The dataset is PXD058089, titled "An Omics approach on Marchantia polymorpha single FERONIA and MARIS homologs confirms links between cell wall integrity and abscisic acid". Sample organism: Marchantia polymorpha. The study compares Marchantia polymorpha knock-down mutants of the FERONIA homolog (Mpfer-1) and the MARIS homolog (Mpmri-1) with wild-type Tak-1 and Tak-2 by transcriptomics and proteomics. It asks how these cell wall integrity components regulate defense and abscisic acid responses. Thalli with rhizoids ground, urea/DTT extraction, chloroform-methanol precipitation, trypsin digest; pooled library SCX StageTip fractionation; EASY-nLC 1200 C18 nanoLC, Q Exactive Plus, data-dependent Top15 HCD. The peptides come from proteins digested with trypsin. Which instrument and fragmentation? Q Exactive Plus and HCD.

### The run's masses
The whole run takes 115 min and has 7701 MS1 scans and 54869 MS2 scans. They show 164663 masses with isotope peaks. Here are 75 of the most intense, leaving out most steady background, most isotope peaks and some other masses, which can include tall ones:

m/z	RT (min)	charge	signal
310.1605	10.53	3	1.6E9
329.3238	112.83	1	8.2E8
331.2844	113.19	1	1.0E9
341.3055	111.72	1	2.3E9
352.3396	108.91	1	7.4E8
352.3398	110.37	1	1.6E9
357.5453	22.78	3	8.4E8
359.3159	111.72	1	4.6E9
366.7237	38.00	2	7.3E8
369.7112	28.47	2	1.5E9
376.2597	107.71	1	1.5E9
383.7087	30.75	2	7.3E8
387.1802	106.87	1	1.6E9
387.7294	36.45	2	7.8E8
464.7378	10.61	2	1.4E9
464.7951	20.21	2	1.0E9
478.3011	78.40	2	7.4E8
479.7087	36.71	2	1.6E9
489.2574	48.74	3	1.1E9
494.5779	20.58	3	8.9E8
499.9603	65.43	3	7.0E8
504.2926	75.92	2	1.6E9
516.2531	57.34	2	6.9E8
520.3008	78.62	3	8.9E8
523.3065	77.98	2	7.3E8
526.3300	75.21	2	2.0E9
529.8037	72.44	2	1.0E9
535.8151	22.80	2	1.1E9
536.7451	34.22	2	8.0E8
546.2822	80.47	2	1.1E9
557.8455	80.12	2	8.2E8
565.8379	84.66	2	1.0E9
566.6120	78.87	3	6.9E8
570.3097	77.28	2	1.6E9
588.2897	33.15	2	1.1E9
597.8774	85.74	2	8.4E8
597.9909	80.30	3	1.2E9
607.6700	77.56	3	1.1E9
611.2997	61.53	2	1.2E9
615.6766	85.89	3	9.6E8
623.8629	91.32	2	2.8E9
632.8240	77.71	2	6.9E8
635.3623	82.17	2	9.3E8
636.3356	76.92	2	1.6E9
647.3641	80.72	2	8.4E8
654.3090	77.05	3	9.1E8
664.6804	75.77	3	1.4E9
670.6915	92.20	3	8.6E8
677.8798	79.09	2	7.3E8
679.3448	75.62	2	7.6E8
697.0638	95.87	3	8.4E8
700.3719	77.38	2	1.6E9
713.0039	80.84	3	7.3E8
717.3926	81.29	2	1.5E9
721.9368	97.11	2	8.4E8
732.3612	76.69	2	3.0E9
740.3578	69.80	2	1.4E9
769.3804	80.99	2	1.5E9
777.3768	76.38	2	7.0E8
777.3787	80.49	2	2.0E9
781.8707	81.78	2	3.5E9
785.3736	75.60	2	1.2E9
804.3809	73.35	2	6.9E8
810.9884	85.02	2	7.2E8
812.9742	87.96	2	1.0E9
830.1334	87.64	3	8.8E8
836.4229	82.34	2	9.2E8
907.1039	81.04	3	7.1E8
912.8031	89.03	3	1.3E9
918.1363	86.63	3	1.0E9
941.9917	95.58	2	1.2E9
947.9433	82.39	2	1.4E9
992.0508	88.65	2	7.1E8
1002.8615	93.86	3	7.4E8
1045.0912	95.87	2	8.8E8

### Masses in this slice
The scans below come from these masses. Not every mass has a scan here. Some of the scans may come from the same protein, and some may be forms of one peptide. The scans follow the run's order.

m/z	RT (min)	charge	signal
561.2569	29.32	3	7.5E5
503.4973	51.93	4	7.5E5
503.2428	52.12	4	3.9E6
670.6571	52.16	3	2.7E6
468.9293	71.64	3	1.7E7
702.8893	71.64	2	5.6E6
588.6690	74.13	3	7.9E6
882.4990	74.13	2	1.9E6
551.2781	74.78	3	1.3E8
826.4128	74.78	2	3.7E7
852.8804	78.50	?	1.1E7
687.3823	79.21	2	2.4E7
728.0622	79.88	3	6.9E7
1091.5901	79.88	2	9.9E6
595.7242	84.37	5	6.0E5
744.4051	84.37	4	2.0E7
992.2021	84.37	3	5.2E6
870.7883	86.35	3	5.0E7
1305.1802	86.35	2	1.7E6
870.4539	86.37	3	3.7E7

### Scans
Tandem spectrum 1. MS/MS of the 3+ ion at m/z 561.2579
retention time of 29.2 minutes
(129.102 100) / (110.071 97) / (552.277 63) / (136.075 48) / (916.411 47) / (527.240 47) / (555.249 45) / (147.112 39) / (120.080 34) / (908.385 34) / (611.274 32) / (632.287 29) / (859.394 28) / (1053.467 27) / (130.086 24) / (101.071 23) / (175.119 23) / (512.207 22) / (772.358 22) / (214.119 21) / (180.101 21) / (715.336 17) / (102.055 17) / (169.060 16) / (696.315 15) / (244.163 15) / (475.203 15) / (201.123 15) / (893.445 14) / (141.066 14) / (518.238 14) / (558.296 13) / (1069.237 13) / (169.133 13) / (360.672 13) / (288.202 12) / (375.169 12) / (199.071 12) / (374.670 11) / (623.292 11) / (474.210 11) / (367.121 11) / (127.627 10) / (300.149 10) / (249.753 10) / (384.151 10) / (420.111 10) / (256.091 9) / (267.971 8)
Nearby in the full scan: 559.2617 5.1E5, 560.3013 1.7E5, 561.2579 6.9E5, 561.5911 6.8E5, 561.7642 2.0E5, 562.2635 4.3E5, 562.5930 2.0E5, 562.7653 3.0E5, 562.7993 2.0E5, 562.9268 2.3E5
Interpretation: QGSEQVHGSGYGGSGFK - fairly confident
From: RNA helicase (Mp_1g06750, A0AAF6AMB0)
What each peak is: 101.071 a1+, 102.055 imm. E, 110.071 imm. H, 120.080 imm. F, 129.102 y1-H2O+, 130.086 y1-NH3+, 136.075 imm. Y, 147.112 y1+, 169.060 b2-NH3+, 256.091 b3-NH3+, 374.670 b7-H2O++, 384.151 b4-H2O+, 475.203 b10-H2O++, 512.207 b5-H2O+, 518.238 y11-H2O++, 527.240 y11++, 552.277 y6+, 555.249 parent-H2O+++, 611.274 b6-H2O+, 632.287 y13-NH3++, 696.315 y14-H2O++, 715.336 y7+, 772.358 y8+, 859.394 y9+, 916.411 y10+, 1053.467 y11+

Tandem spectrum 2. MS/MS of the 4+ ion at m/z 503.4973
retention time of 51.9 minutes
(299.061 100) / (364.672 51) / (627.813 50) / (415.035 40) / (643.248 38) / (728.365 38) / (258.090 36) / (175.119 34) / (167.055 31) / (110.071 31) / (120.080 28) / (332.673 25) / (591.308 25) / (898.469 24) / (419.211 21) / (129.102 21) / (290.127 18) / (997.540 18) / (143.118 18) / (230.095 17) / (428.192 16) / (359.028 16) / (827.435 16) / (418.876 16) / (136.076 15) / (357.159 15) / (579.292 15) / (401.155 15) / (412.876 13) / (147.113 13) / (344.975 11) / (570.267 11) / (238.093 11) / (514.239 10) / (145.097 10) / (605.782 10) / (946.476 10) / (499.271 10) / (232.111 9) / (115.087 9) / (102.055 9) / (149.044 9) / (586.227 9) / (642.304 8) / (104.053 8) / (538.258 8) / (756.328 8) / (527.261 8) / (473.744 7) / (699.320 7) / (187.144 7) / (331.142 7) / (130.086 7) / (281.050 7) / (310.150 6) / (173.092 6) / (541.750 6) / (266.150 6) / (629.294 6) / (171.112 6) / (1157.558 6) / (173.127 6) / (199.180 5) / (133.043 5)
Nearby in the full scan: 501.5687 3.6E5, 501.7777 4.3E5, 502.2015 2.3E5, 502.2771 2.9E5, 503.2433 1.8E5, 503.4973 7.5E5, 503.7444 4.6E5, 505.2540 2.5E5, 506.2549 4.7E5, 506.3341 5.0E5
Interpretation: TAHEM[+15.9949]GIPC[+57.0215]VAVHSTIDR selected as M+1 - fairly confident
From: Biotin carboxylase (AXG93_669s1170, A0A176W9Z8)
What each peak is: 102.055 imm. E, 104.053 imm. M, 110.071 imm. H, 133.043 imm. C(cam), 145.097 a2+, 173.092 b2+, 175.119 y1+, 310.150 b3+, 331.142 int. C[+57.0215]VA, 357.159 int. PC[+57.0215]V, 418.876 y11+++, 419.211 y11+++ isotope, 428.192 int. GIPC[+57.0215], 499.271 y9++, 527.261 int. PC[+57.0215]VAV, 579.292 y10++, 586.227 b5+, 591.308 y5+, 627.813 y11++, 643.248 b6+, 728.365 y6+, 756.328 b7+, 827.435 y7+, 898.469 y8+, 997.540 y9+, 1157.558 y10+

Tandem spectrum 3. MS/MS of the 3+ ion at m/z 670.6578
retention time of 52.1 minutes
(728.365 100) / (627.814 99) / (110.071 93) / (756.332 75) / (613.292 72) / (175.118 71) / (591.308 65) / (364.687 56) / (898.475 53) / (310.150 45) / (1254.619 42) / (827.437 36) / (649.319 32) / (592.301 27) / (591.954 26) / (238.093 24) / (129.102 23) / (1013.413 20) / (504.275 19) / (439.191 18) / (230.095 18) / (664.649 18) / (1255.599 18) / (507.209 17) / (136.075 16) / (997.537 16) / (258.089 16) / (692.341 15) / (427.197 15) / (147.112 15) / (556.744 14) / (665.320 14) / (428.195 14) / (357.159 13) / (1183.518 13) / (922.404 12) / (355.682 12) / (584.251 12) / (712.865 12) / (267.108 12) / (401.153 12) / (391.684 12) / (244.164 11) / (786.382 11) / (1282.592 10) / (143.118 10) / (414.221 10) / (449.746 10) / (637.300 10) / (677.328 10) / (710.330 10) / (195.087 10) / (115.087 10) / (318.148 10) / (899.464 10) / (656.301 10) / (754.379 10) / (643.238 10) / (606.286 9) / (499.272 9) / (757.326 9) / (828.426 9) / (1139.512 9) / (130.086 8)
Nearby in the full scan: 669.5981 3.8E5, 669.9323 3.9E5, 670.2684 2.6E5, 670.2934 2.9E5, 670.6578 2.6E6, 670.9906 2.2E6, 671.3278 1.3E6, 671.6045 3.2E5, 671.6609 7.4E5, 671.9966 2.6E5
Interpretation: TAHEM[+15.9949]GIPC[+57.0215]VAVHSTIDR - confident
From: Biotin carboxylase (AXG93_669s1170, A0A176W9Z8)
What each peak is: 110.071 imm. H, 175.118 y1+, 230.095 int. PC[+57.0215]-CO, 258.089 int. PC[+57.0215], 267.108 int. HE, 310.150 b3+, 318.148 int. M[+15.9949]GI, 355.682 y6-H2O++, 357.159 int. PC[+57.0215]V, 364.687 y6++, 414.221 y7++, 427.197 b8++, 428.195 int. GIPC[+57.0215], 439.191 b4+, 499.272 y9++, 504.275 y4+, 507.209 b9++, 556.744 b10++, 591.308 y5+, 613.292 y16+++, 627.814 y11++, 649.319 parent-CH4SO+++, 664.649 parent-H2O+++, 710.330 b13++, 712.865 y13++, 728.365 y6+, 756.332 b7+, 786.382 y14++, 827.437 y7+, 898.475 y8+, 997.537 y9+, 1013.413 b9+, 1183.518 b11+, 1254.619 y11+, 1282.592 b12+

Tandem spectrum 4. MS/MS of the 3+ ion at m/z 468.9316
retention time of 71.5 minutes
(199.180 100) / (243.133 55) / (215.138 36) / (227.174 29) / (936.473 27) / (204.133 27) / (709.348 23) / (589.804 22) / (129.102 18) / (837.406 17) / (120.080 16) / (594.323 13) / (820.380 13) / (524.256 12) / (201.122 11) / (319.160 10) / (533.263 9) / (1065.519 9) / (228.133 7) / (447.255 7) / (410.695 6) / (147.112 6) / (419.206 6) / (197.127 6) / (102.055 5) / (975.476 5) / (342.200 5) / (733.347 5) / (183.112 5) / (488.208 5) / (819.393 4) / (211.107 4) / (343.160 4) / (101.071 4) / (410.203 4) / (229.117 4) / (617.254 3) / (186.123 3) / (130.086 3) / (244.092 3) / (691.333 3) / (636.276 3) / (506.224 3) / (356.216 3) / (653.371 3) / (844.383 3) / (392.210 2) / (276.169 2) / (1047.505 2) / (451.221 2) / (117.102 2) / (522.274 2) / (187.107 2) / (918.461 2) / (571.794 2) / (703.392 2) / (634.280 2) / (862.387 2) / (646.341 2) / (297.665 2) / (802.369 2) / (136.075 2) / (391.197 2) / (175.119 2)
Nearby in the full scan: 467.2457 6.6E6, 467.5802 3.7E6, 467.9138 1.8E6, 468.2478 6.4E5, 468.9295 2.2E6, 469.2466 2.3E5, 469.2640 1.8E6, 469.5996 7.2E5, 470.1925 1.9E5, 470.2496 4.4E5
Interpretation: LILEVQDFKDGK - confident
From: Biotin carboxylase (AXG93_669s1170, A0A176W9Z8)
What each peak is: 101.071 imm. Q, 102.055 imm. E, 120.080 imm. F, 129.102 y1-H2O+, 130.086 y1-NH3+, 147.112 y1+, 186.123 y2-H2O+, 187.107 y2-NH3+, 199.180 a2+, 201.122 int. EV-CO, 204.133 y2+, 211.107 int. EV-H2O, 215.138 int. LE-CO, 227.174 b2+, 228.133 int. VQ, 229.117 int. EV, 243.133 int. LE, 244.092 int. QD, 276.169 int. FK, 297.665 y5++, 319.160 y3+, 342.200 int. LEV, 343.160 int. VQD, 356.216 int. ILE, 391.197 int. DFK, 410.203 y7-H2O++, 410.695 y7-NH3++, 419.206 y7++, 447.255 y4+, 506.224 int. DFKD, 524.256 y9-H2O++, 533.263 y9++, 589.804 y10++, 594.323 y5+, 646.341 y11++, 691.333 y6-H2O+, 709.348 y6+, 819.393 y7-H2O+, 820.380 y7-NH3+, 837.406 y7+, 918.461 y8-H2O+, 936.473 y8+, 1047.505 y9-H2O+, 1065.519 y9+

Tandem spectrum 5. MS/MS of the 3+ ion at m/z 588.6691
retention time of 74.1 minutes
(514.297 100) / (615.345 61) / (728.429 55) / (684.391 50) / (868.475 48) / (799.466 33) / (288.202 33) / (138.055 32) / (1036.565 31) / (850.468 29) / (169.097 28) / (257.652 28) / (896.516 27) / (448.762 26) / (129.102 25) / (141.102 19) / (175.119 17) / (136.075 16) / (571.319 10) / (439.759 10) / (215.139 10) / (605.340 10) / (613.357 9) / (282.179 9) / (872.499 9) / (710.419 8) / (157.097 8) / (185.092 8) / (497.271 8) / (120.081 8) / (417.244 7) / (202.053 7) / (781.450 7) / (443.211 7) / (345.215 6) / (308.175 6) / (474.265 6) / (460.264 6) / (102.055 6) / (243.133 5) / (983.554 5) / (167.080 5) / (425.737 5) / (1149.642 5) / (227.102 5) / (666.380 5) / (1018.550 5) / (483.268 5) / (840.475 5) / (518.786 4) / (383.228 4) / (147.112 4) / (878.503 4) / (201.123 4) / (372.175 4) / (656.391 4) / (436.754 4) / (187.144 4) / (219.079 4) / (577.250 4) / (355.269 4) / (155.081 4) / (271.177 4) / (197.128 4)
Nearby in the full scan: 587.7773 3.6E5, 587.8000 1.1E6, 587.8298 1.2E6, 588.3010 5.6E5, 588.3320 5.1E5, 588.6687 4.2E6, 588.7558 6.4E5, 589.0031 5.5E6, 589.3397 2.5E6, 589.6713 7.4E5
Interpretation: KLLEEAPSPALTPELR - confident
From: Biotin carboxylase (AXG93_669s1170, A0A176W9Z8)
What each peak is: 102.055 imm. E, 141.102 int. AP-CO, 157.097 int. PS-CO, 167.080 int. PS-H2O, 169.097 int. AP, 175.119 y1+, 185.092 int. PS, 187.144 int. LT-CO, 197.128 int. LT-H2O, 215.139 int. LT, 227.102 int. PE, 243.133 int. LE, 257.652 y4++, 271.177 y2-NH3+, 282.179 int. PAL, 288.202 y2+, 308.175 y5++, 355.269 b3+, 372.175 int. LEE, 383.228 int. PALT, 417.244 y3+, 425.737 b8-H2O++, 439.759 y8-H2O++, 443.211 int. LEEA, 448.762 y8++, 474.265 b9-H2O++, 483.268 b9++, 497.271 y4-NH3+, 514.297 y4+, 518.786 b10++, 613.357 b5+, 615.345 y5+, 666.380 b6-H2O+, 684.391 b6+, 710.419 y6-H2O+, 728.429 y6+, 781.450 b7+, 799.466 y7+, 840.475 a8+, 850.468 b8-H2O+, 868.475 b8+, 878.503 y8-H2O+, 896.516 y8+, 983.554 y9+, 1018.550 b10-H2O+, 1036.565 b10+, 1149.642 b11+

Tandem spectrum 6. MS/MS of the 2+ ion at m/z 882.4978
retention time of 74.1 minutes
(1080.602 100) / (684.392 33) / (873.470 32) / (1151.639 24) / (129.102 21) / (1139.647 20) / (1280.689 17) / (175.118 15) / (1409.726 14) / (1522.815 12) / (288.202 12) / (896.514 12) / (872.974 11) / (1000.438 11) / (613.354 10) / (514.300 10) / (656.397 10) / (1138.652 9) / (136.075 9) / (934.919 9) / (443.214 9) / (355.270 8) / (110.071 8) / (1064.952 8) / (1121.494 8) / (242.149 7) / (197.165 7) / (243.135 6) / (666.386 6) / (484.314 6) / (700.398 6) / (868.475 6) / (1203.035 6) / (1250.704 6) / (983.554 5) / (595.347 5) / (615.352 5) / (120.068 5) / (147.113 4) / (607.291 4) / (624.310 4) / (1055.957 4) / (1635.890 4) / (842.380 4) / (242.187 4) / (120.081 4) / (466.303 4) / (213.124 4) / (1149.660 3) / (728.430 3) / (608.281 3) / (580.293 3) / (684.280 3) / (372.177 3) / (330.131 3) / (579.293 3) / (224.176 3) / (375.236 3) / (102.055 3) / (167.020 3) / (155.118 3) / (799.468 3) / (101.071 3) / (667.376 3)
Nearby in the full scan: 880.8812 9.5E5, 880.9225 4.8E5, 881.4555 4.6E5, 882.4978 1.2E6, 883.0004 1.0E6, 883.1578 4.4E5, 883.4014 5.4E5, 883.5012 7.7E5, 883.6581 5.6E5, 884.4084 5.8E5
Same neutral mass as scan 5, in a different charge state and at about the same time. The peaks in common include scan 5's y1+, y2+, y4+, y5+, y6+, y7+, y8+ and y9+.
Interpretation: KLLEEAPSPALTPELR - confident
From: Biotin carboxylase (AXG93_669s1170, A0A176W9Z8)
What each peak is: 102.055 imm. E, 175.118 y1+, 224.176 b2-H2O+, 242.187 b2+, 243.135 int. LE, 288.202 y2+, 330.131 int. EEA, 355.270 b3+, 372.177 int. LEE, 443.214 int. LEEA, 466.303 b4-H2O+, 484.314 b4+, 514.300 y4+, 595.347 b5-H2O+, 613.354 b5+, 615.352 y5+, 656.397 a6+, 666.386 b6-H2O+, 667.376 b6-NH3+, 684.392 b6+, 728.430 y6+, 799.468 y7+, 868.475 b8+, 896.514 y8+, 983.554 y9+, 1080.602 y10+, 1149.660 b11+, 1151.639 y11+, 1250.704 b12+, 1280.689 y12+, 1409.726 y13+, 1522.815 y14+, 1635.890 y15+

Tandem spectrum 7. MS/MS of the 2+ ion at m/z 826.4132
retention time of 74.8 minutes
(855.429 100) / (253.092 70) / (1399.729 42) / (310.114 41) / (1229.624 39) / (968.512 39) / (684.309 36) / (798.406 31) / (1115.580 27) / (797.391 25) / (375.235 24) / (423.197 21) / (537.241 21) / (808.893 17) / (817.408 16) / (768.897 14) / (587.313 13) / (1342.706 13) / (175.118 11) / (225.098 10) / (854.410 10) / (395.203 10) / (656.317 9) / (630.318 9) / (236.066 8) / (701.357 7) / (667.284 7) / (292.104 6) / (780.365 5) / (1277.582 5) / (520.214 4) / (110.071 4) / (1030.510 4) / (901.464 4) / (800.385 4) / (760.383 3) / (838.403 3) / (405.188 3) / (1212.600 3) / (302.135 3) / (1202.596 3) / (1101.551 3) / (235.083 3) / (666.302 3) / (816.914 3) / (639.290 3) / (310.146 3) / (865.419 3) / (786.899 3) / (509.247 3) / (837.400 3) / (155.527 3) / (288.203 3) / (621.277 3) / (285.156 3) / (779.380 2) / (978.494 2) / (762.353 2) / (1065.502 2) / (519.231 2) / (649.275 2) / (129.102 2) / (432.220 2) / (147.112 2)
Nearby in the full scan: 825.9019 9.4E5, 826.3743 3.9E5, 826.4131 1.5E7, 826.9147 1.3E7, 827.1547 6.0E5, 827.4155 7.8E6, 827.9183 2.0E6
Interpretation: DHGLNFIGPNPDSIR - confident
From: Biotin carboxylase (AXG93_669s1170, A0A176W9Z8)
What each peak is: 110.071 imm. H, 175.118 y1+, 225.098 a2+, 235.083 b2-H2O+, 253.092 b2+, 285.156 int. GLN, 288.203 y2+, 292.104 b3-H2O+, 310.114 b3+, 375.235 y3+, 395.203 a4+, 405.188 b4-H2O+, 423.197 b4+, 432.220 int. GLNF, 509.247 a5+, 519.231 b5-H2O+, 520.214 b5-NH3+, 537.241 b5+, 587.313 y5+, 656.317 a6+, 666.302 b6-H2O+, 667.284 b6-NH3+, 684.309 b6+, 701.357 y6+, 760.383 y14-NH3++, 768.897 y14++, 779.380 b7-H2O+, 780.365 b7-NH3+, 797.391 b7+, 798.406 y7+, 817.408 parent-H2O++, 838.403 y8-NH3+, 854.410 b8+, 855.429 y8+, 968.512 y9+, 1065.502 b10+, 1115.580 y10+, 1212.600 y11-NH3+, 1229.624 y11+, 1277.582 b12+, 1342.706 y12+, 1399.729 y13+

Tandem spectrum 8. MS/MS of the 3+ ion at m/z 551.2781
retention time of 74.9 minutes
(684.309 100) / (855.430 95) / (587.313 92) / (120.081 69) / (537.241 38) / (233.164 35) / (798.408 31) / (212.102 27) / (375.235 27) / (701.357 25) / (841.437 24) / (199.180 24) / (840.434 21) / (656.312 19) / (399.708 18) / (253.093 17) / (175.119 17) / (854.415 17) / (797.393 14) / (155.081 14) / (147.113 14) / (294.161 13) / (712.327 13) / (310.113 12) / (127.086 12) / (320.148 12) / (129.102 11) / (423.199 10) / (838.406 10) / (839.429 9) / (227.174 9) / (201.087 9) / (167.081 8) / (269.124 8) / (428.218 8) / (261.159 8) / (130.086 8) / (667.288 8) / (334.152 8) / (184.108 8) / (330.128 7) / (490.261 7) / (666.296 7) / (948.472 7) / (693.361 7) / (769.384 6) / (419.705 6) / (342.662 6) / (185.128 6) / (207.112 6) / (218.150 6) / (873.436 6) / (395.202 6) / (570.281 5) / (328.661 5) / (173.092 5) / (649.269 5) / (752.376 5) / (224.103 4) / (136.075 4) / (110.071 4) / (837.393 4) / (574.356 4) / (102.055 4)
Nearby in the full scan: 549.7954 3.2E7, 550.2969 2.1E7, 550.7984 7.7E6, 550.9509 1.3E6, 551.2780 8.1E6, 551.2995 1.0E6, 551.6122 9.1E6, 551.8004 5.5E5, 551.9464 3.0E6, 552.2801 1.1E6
Same neutral mass as scan 7, in a different charge state and at about the same time. Shared peaks include scan 7's b7+, b8+, y1+, y3+, y5+, y6+, y7+ and y8+.
Interpretation: DHGLNFIGPNPDSIR - confident
From: Biotin carboxylase (AXG93_669s1170, A0A176W9Z8)
What each peak is: 110.071 imm. H, 120.081 imm. F, 127.086 int. GP-CO, 155.081 int. GP, 175.119 y1+, 212.102 b4++, 233.164 int. FI-CO, 253.093 b2+, 261.159 int. FI, 269.124 b5++, 294.161 y5++, 310.113 b3+, 342.662 b6++, 375.235 y3+, 395.202 a4+, 399.708 y7++, 419.705 y8-NH3++, 423.199 b4+, 428.218 y8++, 490.261 y4+, 537.241 b5+, 587.313 y5+, 656.312 a6+, 666.296 b6-H2O+, 667.288 b6-NH3+, 684.309 b6+, 701.357 y6+, 797.393 b7+, 798.408 y7+, 837.393 b8-NH3+, 838.406 y8-NH3+, 854.415 b8+, 855.430 y8+

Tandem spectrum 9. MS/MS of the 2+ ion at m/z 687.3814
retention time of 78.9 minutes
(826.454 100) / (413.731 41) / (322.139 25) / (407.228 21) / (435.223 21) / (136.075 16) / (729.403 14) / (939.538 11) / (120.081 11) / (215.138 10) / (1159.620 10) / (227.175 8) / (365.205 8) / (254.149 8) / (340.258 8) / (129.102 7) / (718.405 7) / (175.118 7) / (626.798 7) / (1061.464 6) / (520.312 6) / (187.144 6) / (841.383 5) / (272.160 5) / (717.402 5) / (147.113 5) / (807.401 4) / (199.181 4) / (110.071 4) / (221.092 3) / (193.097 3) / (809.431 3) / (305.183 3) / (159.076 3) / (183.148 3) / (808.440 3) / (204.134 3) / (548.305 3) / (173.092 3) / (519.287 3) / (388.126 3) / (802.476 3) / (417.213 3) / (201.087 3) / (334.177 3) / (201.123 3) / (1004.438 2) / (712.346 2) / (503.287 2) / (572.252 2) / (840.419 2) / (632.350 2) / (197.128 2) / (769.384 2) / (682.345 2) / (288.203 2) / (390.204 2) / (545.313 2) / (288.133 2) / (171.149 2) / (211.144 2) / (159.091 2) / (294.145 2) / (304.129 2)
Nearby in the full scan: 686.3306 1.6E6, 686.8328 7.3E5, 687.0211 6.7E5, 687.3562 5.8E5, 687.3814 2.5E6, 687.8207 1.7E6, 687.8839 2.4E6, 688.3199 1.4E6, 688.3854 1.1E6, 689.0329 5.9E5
Interpretation: ITGYLPPGGPFVR - confident
From: Biotin carboxylase (AXG93_669s1170, A0A176W9Z8)
What each peak is: 120.081 imm. F, 136.075 imm. Y, 159.076 int. TG, 175.118 y1+, 183.148 int. LP-CO, 187.144 a2+, 193.097 int. GY-CO, 197.128 b2-H2O+, 211.144 int. LP, 215.138 b2+, 221.092 int. GY, 254.149 b3-H2O+, 272.160 b3+, 304.129 int. TGY-H2O, 322.139 int. TGY, 334.177 int. GYL, 365.205 y7++, 407.228 a4+, 413.731 y8++, 417.213 b4-H2O+, 435.223 b4+, 520.312 a5+, 548.305 b5+, 632.350 y6+, 729.403 y7+, 809.431 y8-NH3+, 826.454 y8+, 939.538 y9+, 1159.620 y11+

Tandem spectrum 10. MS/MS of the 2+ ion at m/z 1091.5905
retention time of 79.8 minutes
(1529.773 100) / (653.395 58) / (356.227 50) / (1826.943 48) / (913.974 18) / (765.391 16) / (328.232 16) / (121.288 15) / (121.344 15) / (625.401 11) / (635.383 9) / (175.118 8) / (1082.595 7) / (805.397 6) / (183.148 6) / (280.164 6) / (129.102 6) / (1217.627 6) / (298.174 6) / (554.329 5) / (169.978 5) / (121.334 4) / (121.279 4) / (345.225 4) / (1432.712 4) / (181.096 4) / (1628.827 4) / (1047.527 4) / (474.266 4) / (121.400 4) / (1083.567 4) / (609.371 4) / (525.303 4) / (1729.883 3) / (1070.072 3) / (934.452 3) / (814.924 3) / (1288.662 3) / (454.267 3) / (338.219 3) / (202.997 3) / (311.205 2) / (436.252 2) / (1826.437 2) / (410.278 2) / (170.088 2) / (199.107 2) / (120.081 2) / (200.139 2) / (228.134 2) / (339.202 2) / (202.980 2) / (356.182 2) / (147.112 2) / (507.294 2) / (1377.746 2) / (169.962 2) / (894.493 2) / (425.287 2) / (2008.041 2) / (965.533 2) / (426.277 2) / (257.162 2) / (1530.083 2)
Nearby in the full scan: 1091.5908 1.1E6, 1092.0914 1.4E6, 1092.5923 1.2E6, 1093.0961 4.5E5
Interpretation: KAGVPTVPGSAGLIETTEEAVR - confident
From: Biotin carboxylase (AXG93_669s1170, A0A176W9Z8)
What each peak is: 175.118 y1+, 181.096 int. PT-H2O, 199.107 int. PT, 200.139 b2+, 228.134 int. AGV, 257.162 b3+, 280.164 int. VPT-H2O, 298.174 int. VPT, 328.232 a4+, 338.219 b4-H2O+, 339.202 b4-NH3+, 345.225 y3+, 356.227 b4+, 436.252 b5-NH3+, 474.266 y4+, 554.329 b6+, 625.401 a7+, 635.383 b7-H2O+, 653.395 b7+, 765.391 y15++, 805.397 y7+, 814.924 y16++, 894.493 b10+, 913.974 y18++, 934.452 y8+, 965.533 b11+, 1047.527 y9+, 1082.595 parent-H2O++, 1217.627 y11+, 1288.662 y12+, 1432.712 y14+, 1529.773 y15+, 1628.827 y16+, 1729.883 y17+, 1826.943 y18+, 2008.041 b21+

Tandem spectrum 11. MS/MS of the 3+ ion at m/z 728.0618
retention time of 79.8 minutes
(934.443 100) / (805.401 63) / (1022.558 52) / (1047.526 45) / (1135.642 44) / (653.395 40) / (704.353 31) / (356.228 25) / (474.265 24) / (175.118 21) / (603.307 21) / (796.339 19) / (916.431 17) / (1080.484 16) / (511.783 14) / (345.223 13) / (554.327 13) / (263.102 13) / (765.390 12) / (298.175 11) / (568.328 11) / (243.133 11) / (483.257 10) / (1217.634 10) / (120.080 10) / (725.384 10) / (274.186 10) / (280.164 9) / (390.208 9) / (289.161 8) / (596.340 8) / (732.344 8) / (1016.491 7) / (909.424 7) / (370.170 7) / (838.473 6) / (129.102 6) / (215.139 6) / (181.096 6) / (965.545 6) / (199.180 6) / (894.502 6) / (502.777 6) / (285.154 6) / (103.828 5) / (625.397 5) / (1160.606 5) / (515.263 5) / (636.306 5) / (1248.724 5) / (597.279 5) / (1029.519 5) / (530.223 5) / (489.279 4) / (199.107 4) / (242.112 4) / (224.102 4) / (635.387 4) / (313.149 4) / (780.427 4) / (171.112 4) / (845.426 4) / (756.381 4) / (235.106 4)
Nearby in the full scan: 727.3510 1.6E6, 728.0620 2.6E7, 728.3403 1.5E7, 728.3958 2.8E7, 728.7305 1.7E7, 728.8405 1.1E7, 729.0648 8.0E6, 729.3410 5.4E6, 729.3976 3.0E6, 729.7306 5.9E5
The same neutral mass as scan 10, at another charge and at about the same time. The peaks in common include scan 10's y1+, y3+, y4+, y7+, y8+, y9+, y11+ and y15++.
Interpretation: KAGVPTVPGSAGLIETTEEAVR - confident
From: Biotin carboxylase (AXG93_669s1170, A0A176W9Z8)
What each peak is: 120.080 b3-H2O++, 171.112 int. GL, 175.118 y1+, 181.096 int. PT-H2O, 199.107 int. PT, 215.139 int. IE-CO, 224.102 int. PGS-H2O, 242.112 int. PGS, 243.133 int. IE, 274.186 y2+, 280.164 int. VPT-H2O, 298.175 int. VPT, 313.149 int. PGSA, 345.223 y3+, 356.228 b4+, 370.170 int. PGSAG, 474.265 y4+, 483.257 int. PGSAGL, 502.777 b12-H2O++, 511.783 b12++, 515.263 y9-H2O++, 554.327 b6+, 568.328 b13++, 603.307 y5+, 625.397 a7+, 635.387 b7-H2O+, 653.395 b7+, 704.353 y6+, 756.381 y15-H2O++, 765.390 y15++, 805.401 y7+, 894.502 b10+, 916.431 y8-H2O+, 934.443 y8+, 965.545 b11+, 1022.558 b12+, 1029.519 y9-H2O+, 1047.526 y9+, 1135.642 b13+, 1160.606 y10+, 1217.634 y11+, 1248.724 b14+
Looks chimeric with: FDIGNLC[+57.0215]M[+15.9949]VTGGR (2+), giving 263.102 b2+, 289.161 y3+, 390.208 y4+, 489.279 y5+, 636.306 y6+, 796.339 y7+, 909.424 y8+, 1080.484 y10+

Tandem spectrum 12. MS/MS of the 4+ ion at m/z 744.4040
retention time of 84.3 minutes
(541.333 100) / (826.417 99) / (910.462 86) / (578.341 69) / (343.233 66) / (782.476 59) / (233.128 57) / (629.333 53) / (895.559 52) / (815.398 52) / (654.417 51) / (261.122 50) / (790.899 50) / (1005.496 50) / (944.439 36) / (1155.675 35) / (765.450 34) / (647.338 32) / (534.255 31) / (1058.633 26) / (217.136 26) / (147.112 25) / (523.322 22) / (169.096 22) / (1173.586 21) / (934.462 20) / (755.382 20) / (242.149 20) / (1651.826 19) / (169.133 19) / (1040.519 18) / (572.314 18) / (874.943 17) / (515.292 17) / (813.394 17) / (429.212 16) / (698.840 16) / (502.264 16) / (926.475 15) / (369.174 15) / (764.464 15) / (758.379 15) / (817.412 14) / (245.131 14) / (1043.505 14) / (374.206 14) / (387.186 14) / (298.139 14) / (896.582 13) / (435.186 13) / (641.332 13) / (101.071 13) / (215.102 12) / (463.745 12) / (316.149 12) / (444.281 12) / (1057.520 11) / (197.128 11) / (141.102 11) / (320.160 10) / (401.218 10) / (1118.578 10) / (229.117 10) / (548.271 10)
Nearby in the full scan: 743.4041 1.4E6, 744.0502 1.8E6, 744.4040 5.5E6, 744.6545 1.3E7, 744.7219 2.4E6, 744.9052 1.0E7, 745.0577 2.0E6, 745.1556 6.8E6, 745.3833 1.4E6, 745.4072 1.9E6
Interpretation: VDTAFIPKHEEELAAPAPYIQLPTPVK - confident
From: Biotin carboxylase (AXG93_669s1170, A0A176W9Z8)
What each peak is: 101.071 imm. Q, 141.102 int. AP-CO, 147.112 y1+, 169.096 int. AP, 169.133 int. PV-CO, 197.128 int. PV, 215.102 b2+, 233.128 int. PY-CO, 242.149 int. IQ, 261.122 int. PY, 298.139 b3-H2O+, 316.149 b3+, 320.160 int. TAF, 343.233 y3+, 369.174 b4-H2O+, 374.206 int. PYI, 387.186 b4+, 429.212 int. PAPY, 435.186 int. DTAF, 444.281 y4+, 502.264 int. PYIQ, 523.322 y5-H2O+, 534.255 b5+, 541.333 y5+, 578.341 y10++, 629.333 b6-H2O+, 647.338 b6+, 654.417 y6+, 698.840 b12++, 755.382 b13++, 764.464 y7-H2O+, 765.450 y7-NH3+, 782.476 y7+, 790.899 b14++, 817.412 b15-H2O++, 826.417 b15++, 874.943 b16++, 895.559 y8+, 910.462 b17++, 1040.519 b19++, 1155.675 y10+, 1651.826 b15+

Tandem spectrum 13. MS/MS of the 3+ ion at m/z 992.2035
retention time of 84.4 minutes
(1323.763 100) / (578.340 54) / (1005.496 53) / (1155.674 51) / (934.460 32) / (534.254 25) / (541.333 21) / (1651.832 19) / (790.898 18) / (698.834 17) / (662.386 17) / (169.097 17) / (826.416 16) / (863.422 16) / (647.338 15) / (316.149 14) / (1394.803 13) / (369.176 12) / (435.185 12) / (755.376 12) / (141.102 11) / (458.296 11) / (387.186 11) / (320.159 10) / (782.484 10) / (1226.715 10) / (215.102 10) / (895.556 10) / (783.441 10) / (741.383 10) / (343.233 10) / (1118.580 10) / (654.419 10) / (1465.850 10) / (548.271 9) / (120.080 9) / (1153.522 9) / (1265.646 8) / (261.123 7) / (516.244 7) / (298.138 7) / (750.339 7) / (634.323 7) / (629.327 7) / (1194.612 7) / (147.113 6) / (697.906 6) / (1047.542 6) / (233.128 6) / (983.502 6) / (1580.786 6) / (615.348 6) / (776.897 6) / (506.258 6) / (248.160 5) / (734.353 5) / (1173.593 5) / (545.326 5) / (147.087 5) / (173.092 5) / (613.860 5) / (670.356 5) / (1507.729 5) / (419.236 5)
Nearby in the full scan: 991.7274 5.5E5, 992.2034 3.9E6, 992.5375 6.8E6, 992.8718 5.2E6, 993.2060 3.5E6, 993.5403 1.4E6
Same neutral mass as scan 12, at another charge and at about the same time. Shared peaks include that scan's y1+, y3+, y5+, y6+, y7+, y8+, y10+ and y10++.
Interpretation: VDTAFIPKHEEELAAPAPYIQLPTPVK - confident
From: Biotin carboxylase (AXG93_669s1170, A0A176W9Z8)
What each peak is: 120.080 imm. F, 141.102 int. AP-CO, 147.113 y1+, 169.097 int. AP, 173.092 int. TA, 215.102 b2+, 233.128 int. PY-CO, 261.123 int. PY, 298.138 b3-H2O+, 316.149 b3+, 320.159 int. TAF, 343.233 y3+, 369.176 b4-H2O+, 387.186 b4+, 435.185 int. DTAF, 506.258 a5+, 516.244 b5-H2O+, 534.254 b5+, 541.333 y5+, 578.340 y10++, 613.860 y11++, 615.348 int. PYIQL, 629.327 b6-H2O+, 634.323 b11++, 647.338 b6+, 654.419 y6+, 662.386 y12++, 670.356 int. PAPYIQ, 697.906 y13++, 698.834 b12++, 750.339 int. PKHEEE, 755.376 b13++, 782.484 y7+, 790.898 b14++, 826.416 b15++, 895.556 y8+, 1155.674 y10+, 1226.715 y11+, 1323.763 y12+, 1394.803 y13+, 1465.850 y14+, 1580.786 b14+, 1651.832 b15+

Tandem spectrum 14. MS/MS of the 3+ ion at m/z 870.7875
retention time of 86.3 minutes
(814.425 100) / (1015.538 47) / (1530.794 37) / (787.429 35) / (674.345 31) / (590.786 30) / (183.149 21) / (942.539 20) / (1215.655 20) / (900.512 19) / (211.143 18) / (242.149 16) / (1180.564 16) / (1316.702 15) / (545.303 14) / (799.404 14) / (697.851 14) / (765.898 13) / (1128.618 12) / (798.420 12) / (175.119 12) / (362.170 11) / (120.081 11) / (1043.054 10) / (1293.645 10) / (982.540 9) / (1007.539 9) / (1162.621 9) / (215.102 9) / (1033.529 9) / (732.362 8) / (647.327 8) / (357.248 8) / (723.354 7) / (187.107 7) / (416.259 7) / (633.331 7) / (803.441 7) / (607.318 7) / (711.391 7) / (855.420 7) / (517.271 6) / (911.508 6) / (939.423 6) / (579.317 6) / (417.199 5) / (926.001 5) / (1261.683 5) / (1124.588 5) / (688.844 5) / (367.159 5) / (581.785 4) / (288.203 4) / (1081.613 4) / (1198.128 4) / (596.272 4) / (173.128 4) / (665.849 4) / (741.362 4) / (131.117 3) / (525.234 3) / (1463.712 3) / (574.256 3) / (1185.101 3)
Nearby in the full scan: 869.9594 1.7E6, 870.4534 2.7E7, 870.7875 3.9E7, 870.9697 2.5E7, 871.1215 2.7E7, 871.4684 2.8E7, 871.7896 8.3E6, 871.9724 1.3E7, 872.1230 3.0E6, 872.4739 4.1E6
Interpretation: IQVEHPVTEM[+15.9949]ITSIDLIEEQIR selected as M+1 - confident
From: Biotin carboxylase (AXG93_669s1170, A0A176W9Z8)
What each peak is: 175.119 y1+, 242.149 b2+, 288.203 y2+, 362.170 int. M[+15.9949]IT, 416.259 y3+, 417.199 int. TSID, 517.271 b9++, 545.303 y4+, 574.256 int. PVTEM[+15.9949], 581.785 b10-H2O++, 590.786 b10++, 607.318 b5+, 647.327 b11++, 674.345 y5+, 688.844 b12-H2O++, 697.851 b12++, 732.362 b13-H2O++, 741.362 b13++, 787.429 y6+, 803.441 b7+, 855.420 b15++, 900.512 y7+, 1015.538 y8+, 1033.529 b9+, 1128.618 y9+, 1180.564 b10+, 1215.655 y10+, 1293.645 b11+, 1316.702 y11+, 1463.712 b13-H2O+

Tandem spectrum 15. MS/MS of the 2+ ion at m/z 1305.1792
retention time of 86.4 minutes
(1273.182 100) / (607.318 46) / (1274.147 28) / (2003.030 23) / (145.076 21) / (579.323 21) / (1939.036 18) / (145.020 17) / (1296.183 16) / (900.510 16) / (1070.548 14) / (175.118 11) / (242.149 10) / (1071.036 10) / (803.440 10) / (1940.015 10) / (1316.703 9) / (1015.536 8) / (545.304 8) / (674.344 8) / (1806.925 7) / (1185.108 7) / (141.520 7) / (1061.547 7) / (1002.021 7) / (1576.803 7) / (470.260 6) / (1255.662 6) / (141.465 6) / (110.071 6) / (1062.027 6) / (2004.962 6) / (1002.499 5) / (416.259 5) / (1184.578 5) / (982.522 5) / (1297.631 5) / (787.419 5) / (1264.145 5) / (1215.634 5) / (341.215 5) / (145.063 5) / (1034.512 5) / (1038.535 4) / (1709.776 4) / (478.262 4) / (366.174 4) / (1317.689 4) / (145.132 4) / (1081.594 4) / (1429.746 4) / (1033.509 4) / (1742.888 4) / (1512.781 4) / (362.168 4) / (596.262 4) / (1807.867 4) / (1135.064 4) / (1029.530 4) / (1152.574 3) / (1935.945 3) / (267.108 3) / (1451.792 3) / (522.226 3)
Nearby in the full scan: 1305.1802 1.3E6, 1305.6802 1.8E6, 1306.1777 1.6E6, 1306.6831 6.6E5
Interpretation: IQVEHPVTEM[+15.9949]ITSIDLIEEQIR - confident
From: Biotin carboxylase (AXG93_669s1170, A0A176W9Z8)
What each peak is: 110.071 imm. H, 175.118 y1+, 242.149 b2+, 267.108 int. EH, 341.215 b3+, 366.174 int. VEH, 416.259 y3+, 470.260 b4+, 545.304 y4+, 579.323 a5+, 607.318 b5+, 674.344 y5+, 787.419 y6+, 803.440 b7+, 900.510 y7+, 1002.021 y17++, 1015.536 y8+, 1061.547 y18-H2O++, 1062.027 y18-NH3++, 1070.548 y18++, 1135.064 y19++, 1152.574 b20-H2O++, 1273.182 parent-CH4SO++, 1296.183 parent-H2O++, 1316.703 y11+, 1576.803 y13+, 1806.925 y15+, 1939.036 y17-CH4SO+, 2003.030 y17+

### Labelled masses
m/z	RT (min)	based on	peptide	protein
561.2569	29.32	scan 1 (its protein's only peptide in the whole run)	QGSEQVHGSGYGGSGFK	RNA helicase (A0AAF6AMB0) (rests on one peptide)
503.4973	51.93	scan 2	TAHEM[+15.9949]GIPC[+57.0215]VAVHSTIDR selected as M+1	Biotin carboxylase (A0A176W9Z8)
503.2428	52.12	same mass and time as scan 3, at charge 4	TAHEM[+15.9949]GIPC[+57.0215]VAVHSTIDR	Biotin carboxylase (A0A176W9Z8)
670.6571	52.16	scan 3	TAHEM[+15.9949]GIPC[+57.0215]VAVHSTIDR	Biotin carboxylase (A0A176W9Z8)
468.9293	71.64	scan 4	LILEVQDFKDGK	Biotin carboxylase (A0A176W9Z8)
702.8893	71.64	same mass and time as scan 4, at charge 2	LILEVQDFKDGK	Biotin carboxylase (A0A176W9Z8)
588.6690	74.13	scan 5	KLLEEAPSPALTPELR	Biotin carboxylase (A0A176W9Z8)
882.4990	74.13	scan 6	KLLEEAPSPALTPELR	Biotin carboxylase (A0A176W9Z8)
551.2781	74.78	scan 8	DHGLNFIGPNPDSIR	Biotin carboxylase (A0A176W9Z8)
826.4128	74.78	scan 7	DHGLNFIGPNPDSIR	Biotin carboxylase (A0A176W9Z8)
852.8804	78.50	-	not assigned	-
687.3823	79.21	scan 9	ITGYLPPGGPFVR	Biotin carboxylase (A0A176W9Z8)
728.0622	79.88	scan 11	KAGVPTVPGSAGLIETTEEAVR	Biotin carboxylase (A0A176W9Z8)
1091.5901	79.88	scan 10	KAGVPTVPGSAGLIETTEEAVR	Biotin carboxylase (A0A176W9Z8)
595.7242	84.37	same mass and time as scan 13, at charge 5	VDTAFIPKHEEELAAPAPYIQLPTPVK	Biotin carboxylase (A0A176W9Z8)
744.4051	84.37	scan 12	VDTAFIPKHEEELAAPAPYIQLPTPVK	Biotin carboxylase (A0A176W9Z8)
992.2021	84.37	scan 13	VDTAFIPKHEEELAAPAPYIQLPTPVK	Biotin carboxylase (A0A176W9Z8)
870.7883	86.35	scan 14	IQVEHPVTEM[+15.9949]ITSIDLIEEQIR selected as M+1	Biotin carboxylase (A0A176W9Z8)
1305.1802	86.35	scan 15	IQVEHPVTEM[+15.9949]ITSIDLIEEQIR	Biotin carboxylase (A0A176W9Z8)
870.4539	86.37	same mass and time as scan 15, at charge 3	IQVEHPVTEM[+15.9949]ITSIDLIEEQIR	Biotin carboxylase (A0A176W9Z8)

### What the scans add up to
- Scans 2, 3, 4, 5, 6, 7, 8, 9, 10, 11, 12, 13, 14 and 15: 8 peptides of Biotin carboxylase (AXG93_669s1170, A0A176W9Z8). These scans cover residues 117-134, 194-208, 222-243, 334-349, 391-412, 453-465 and 522-560 of its 567 residues.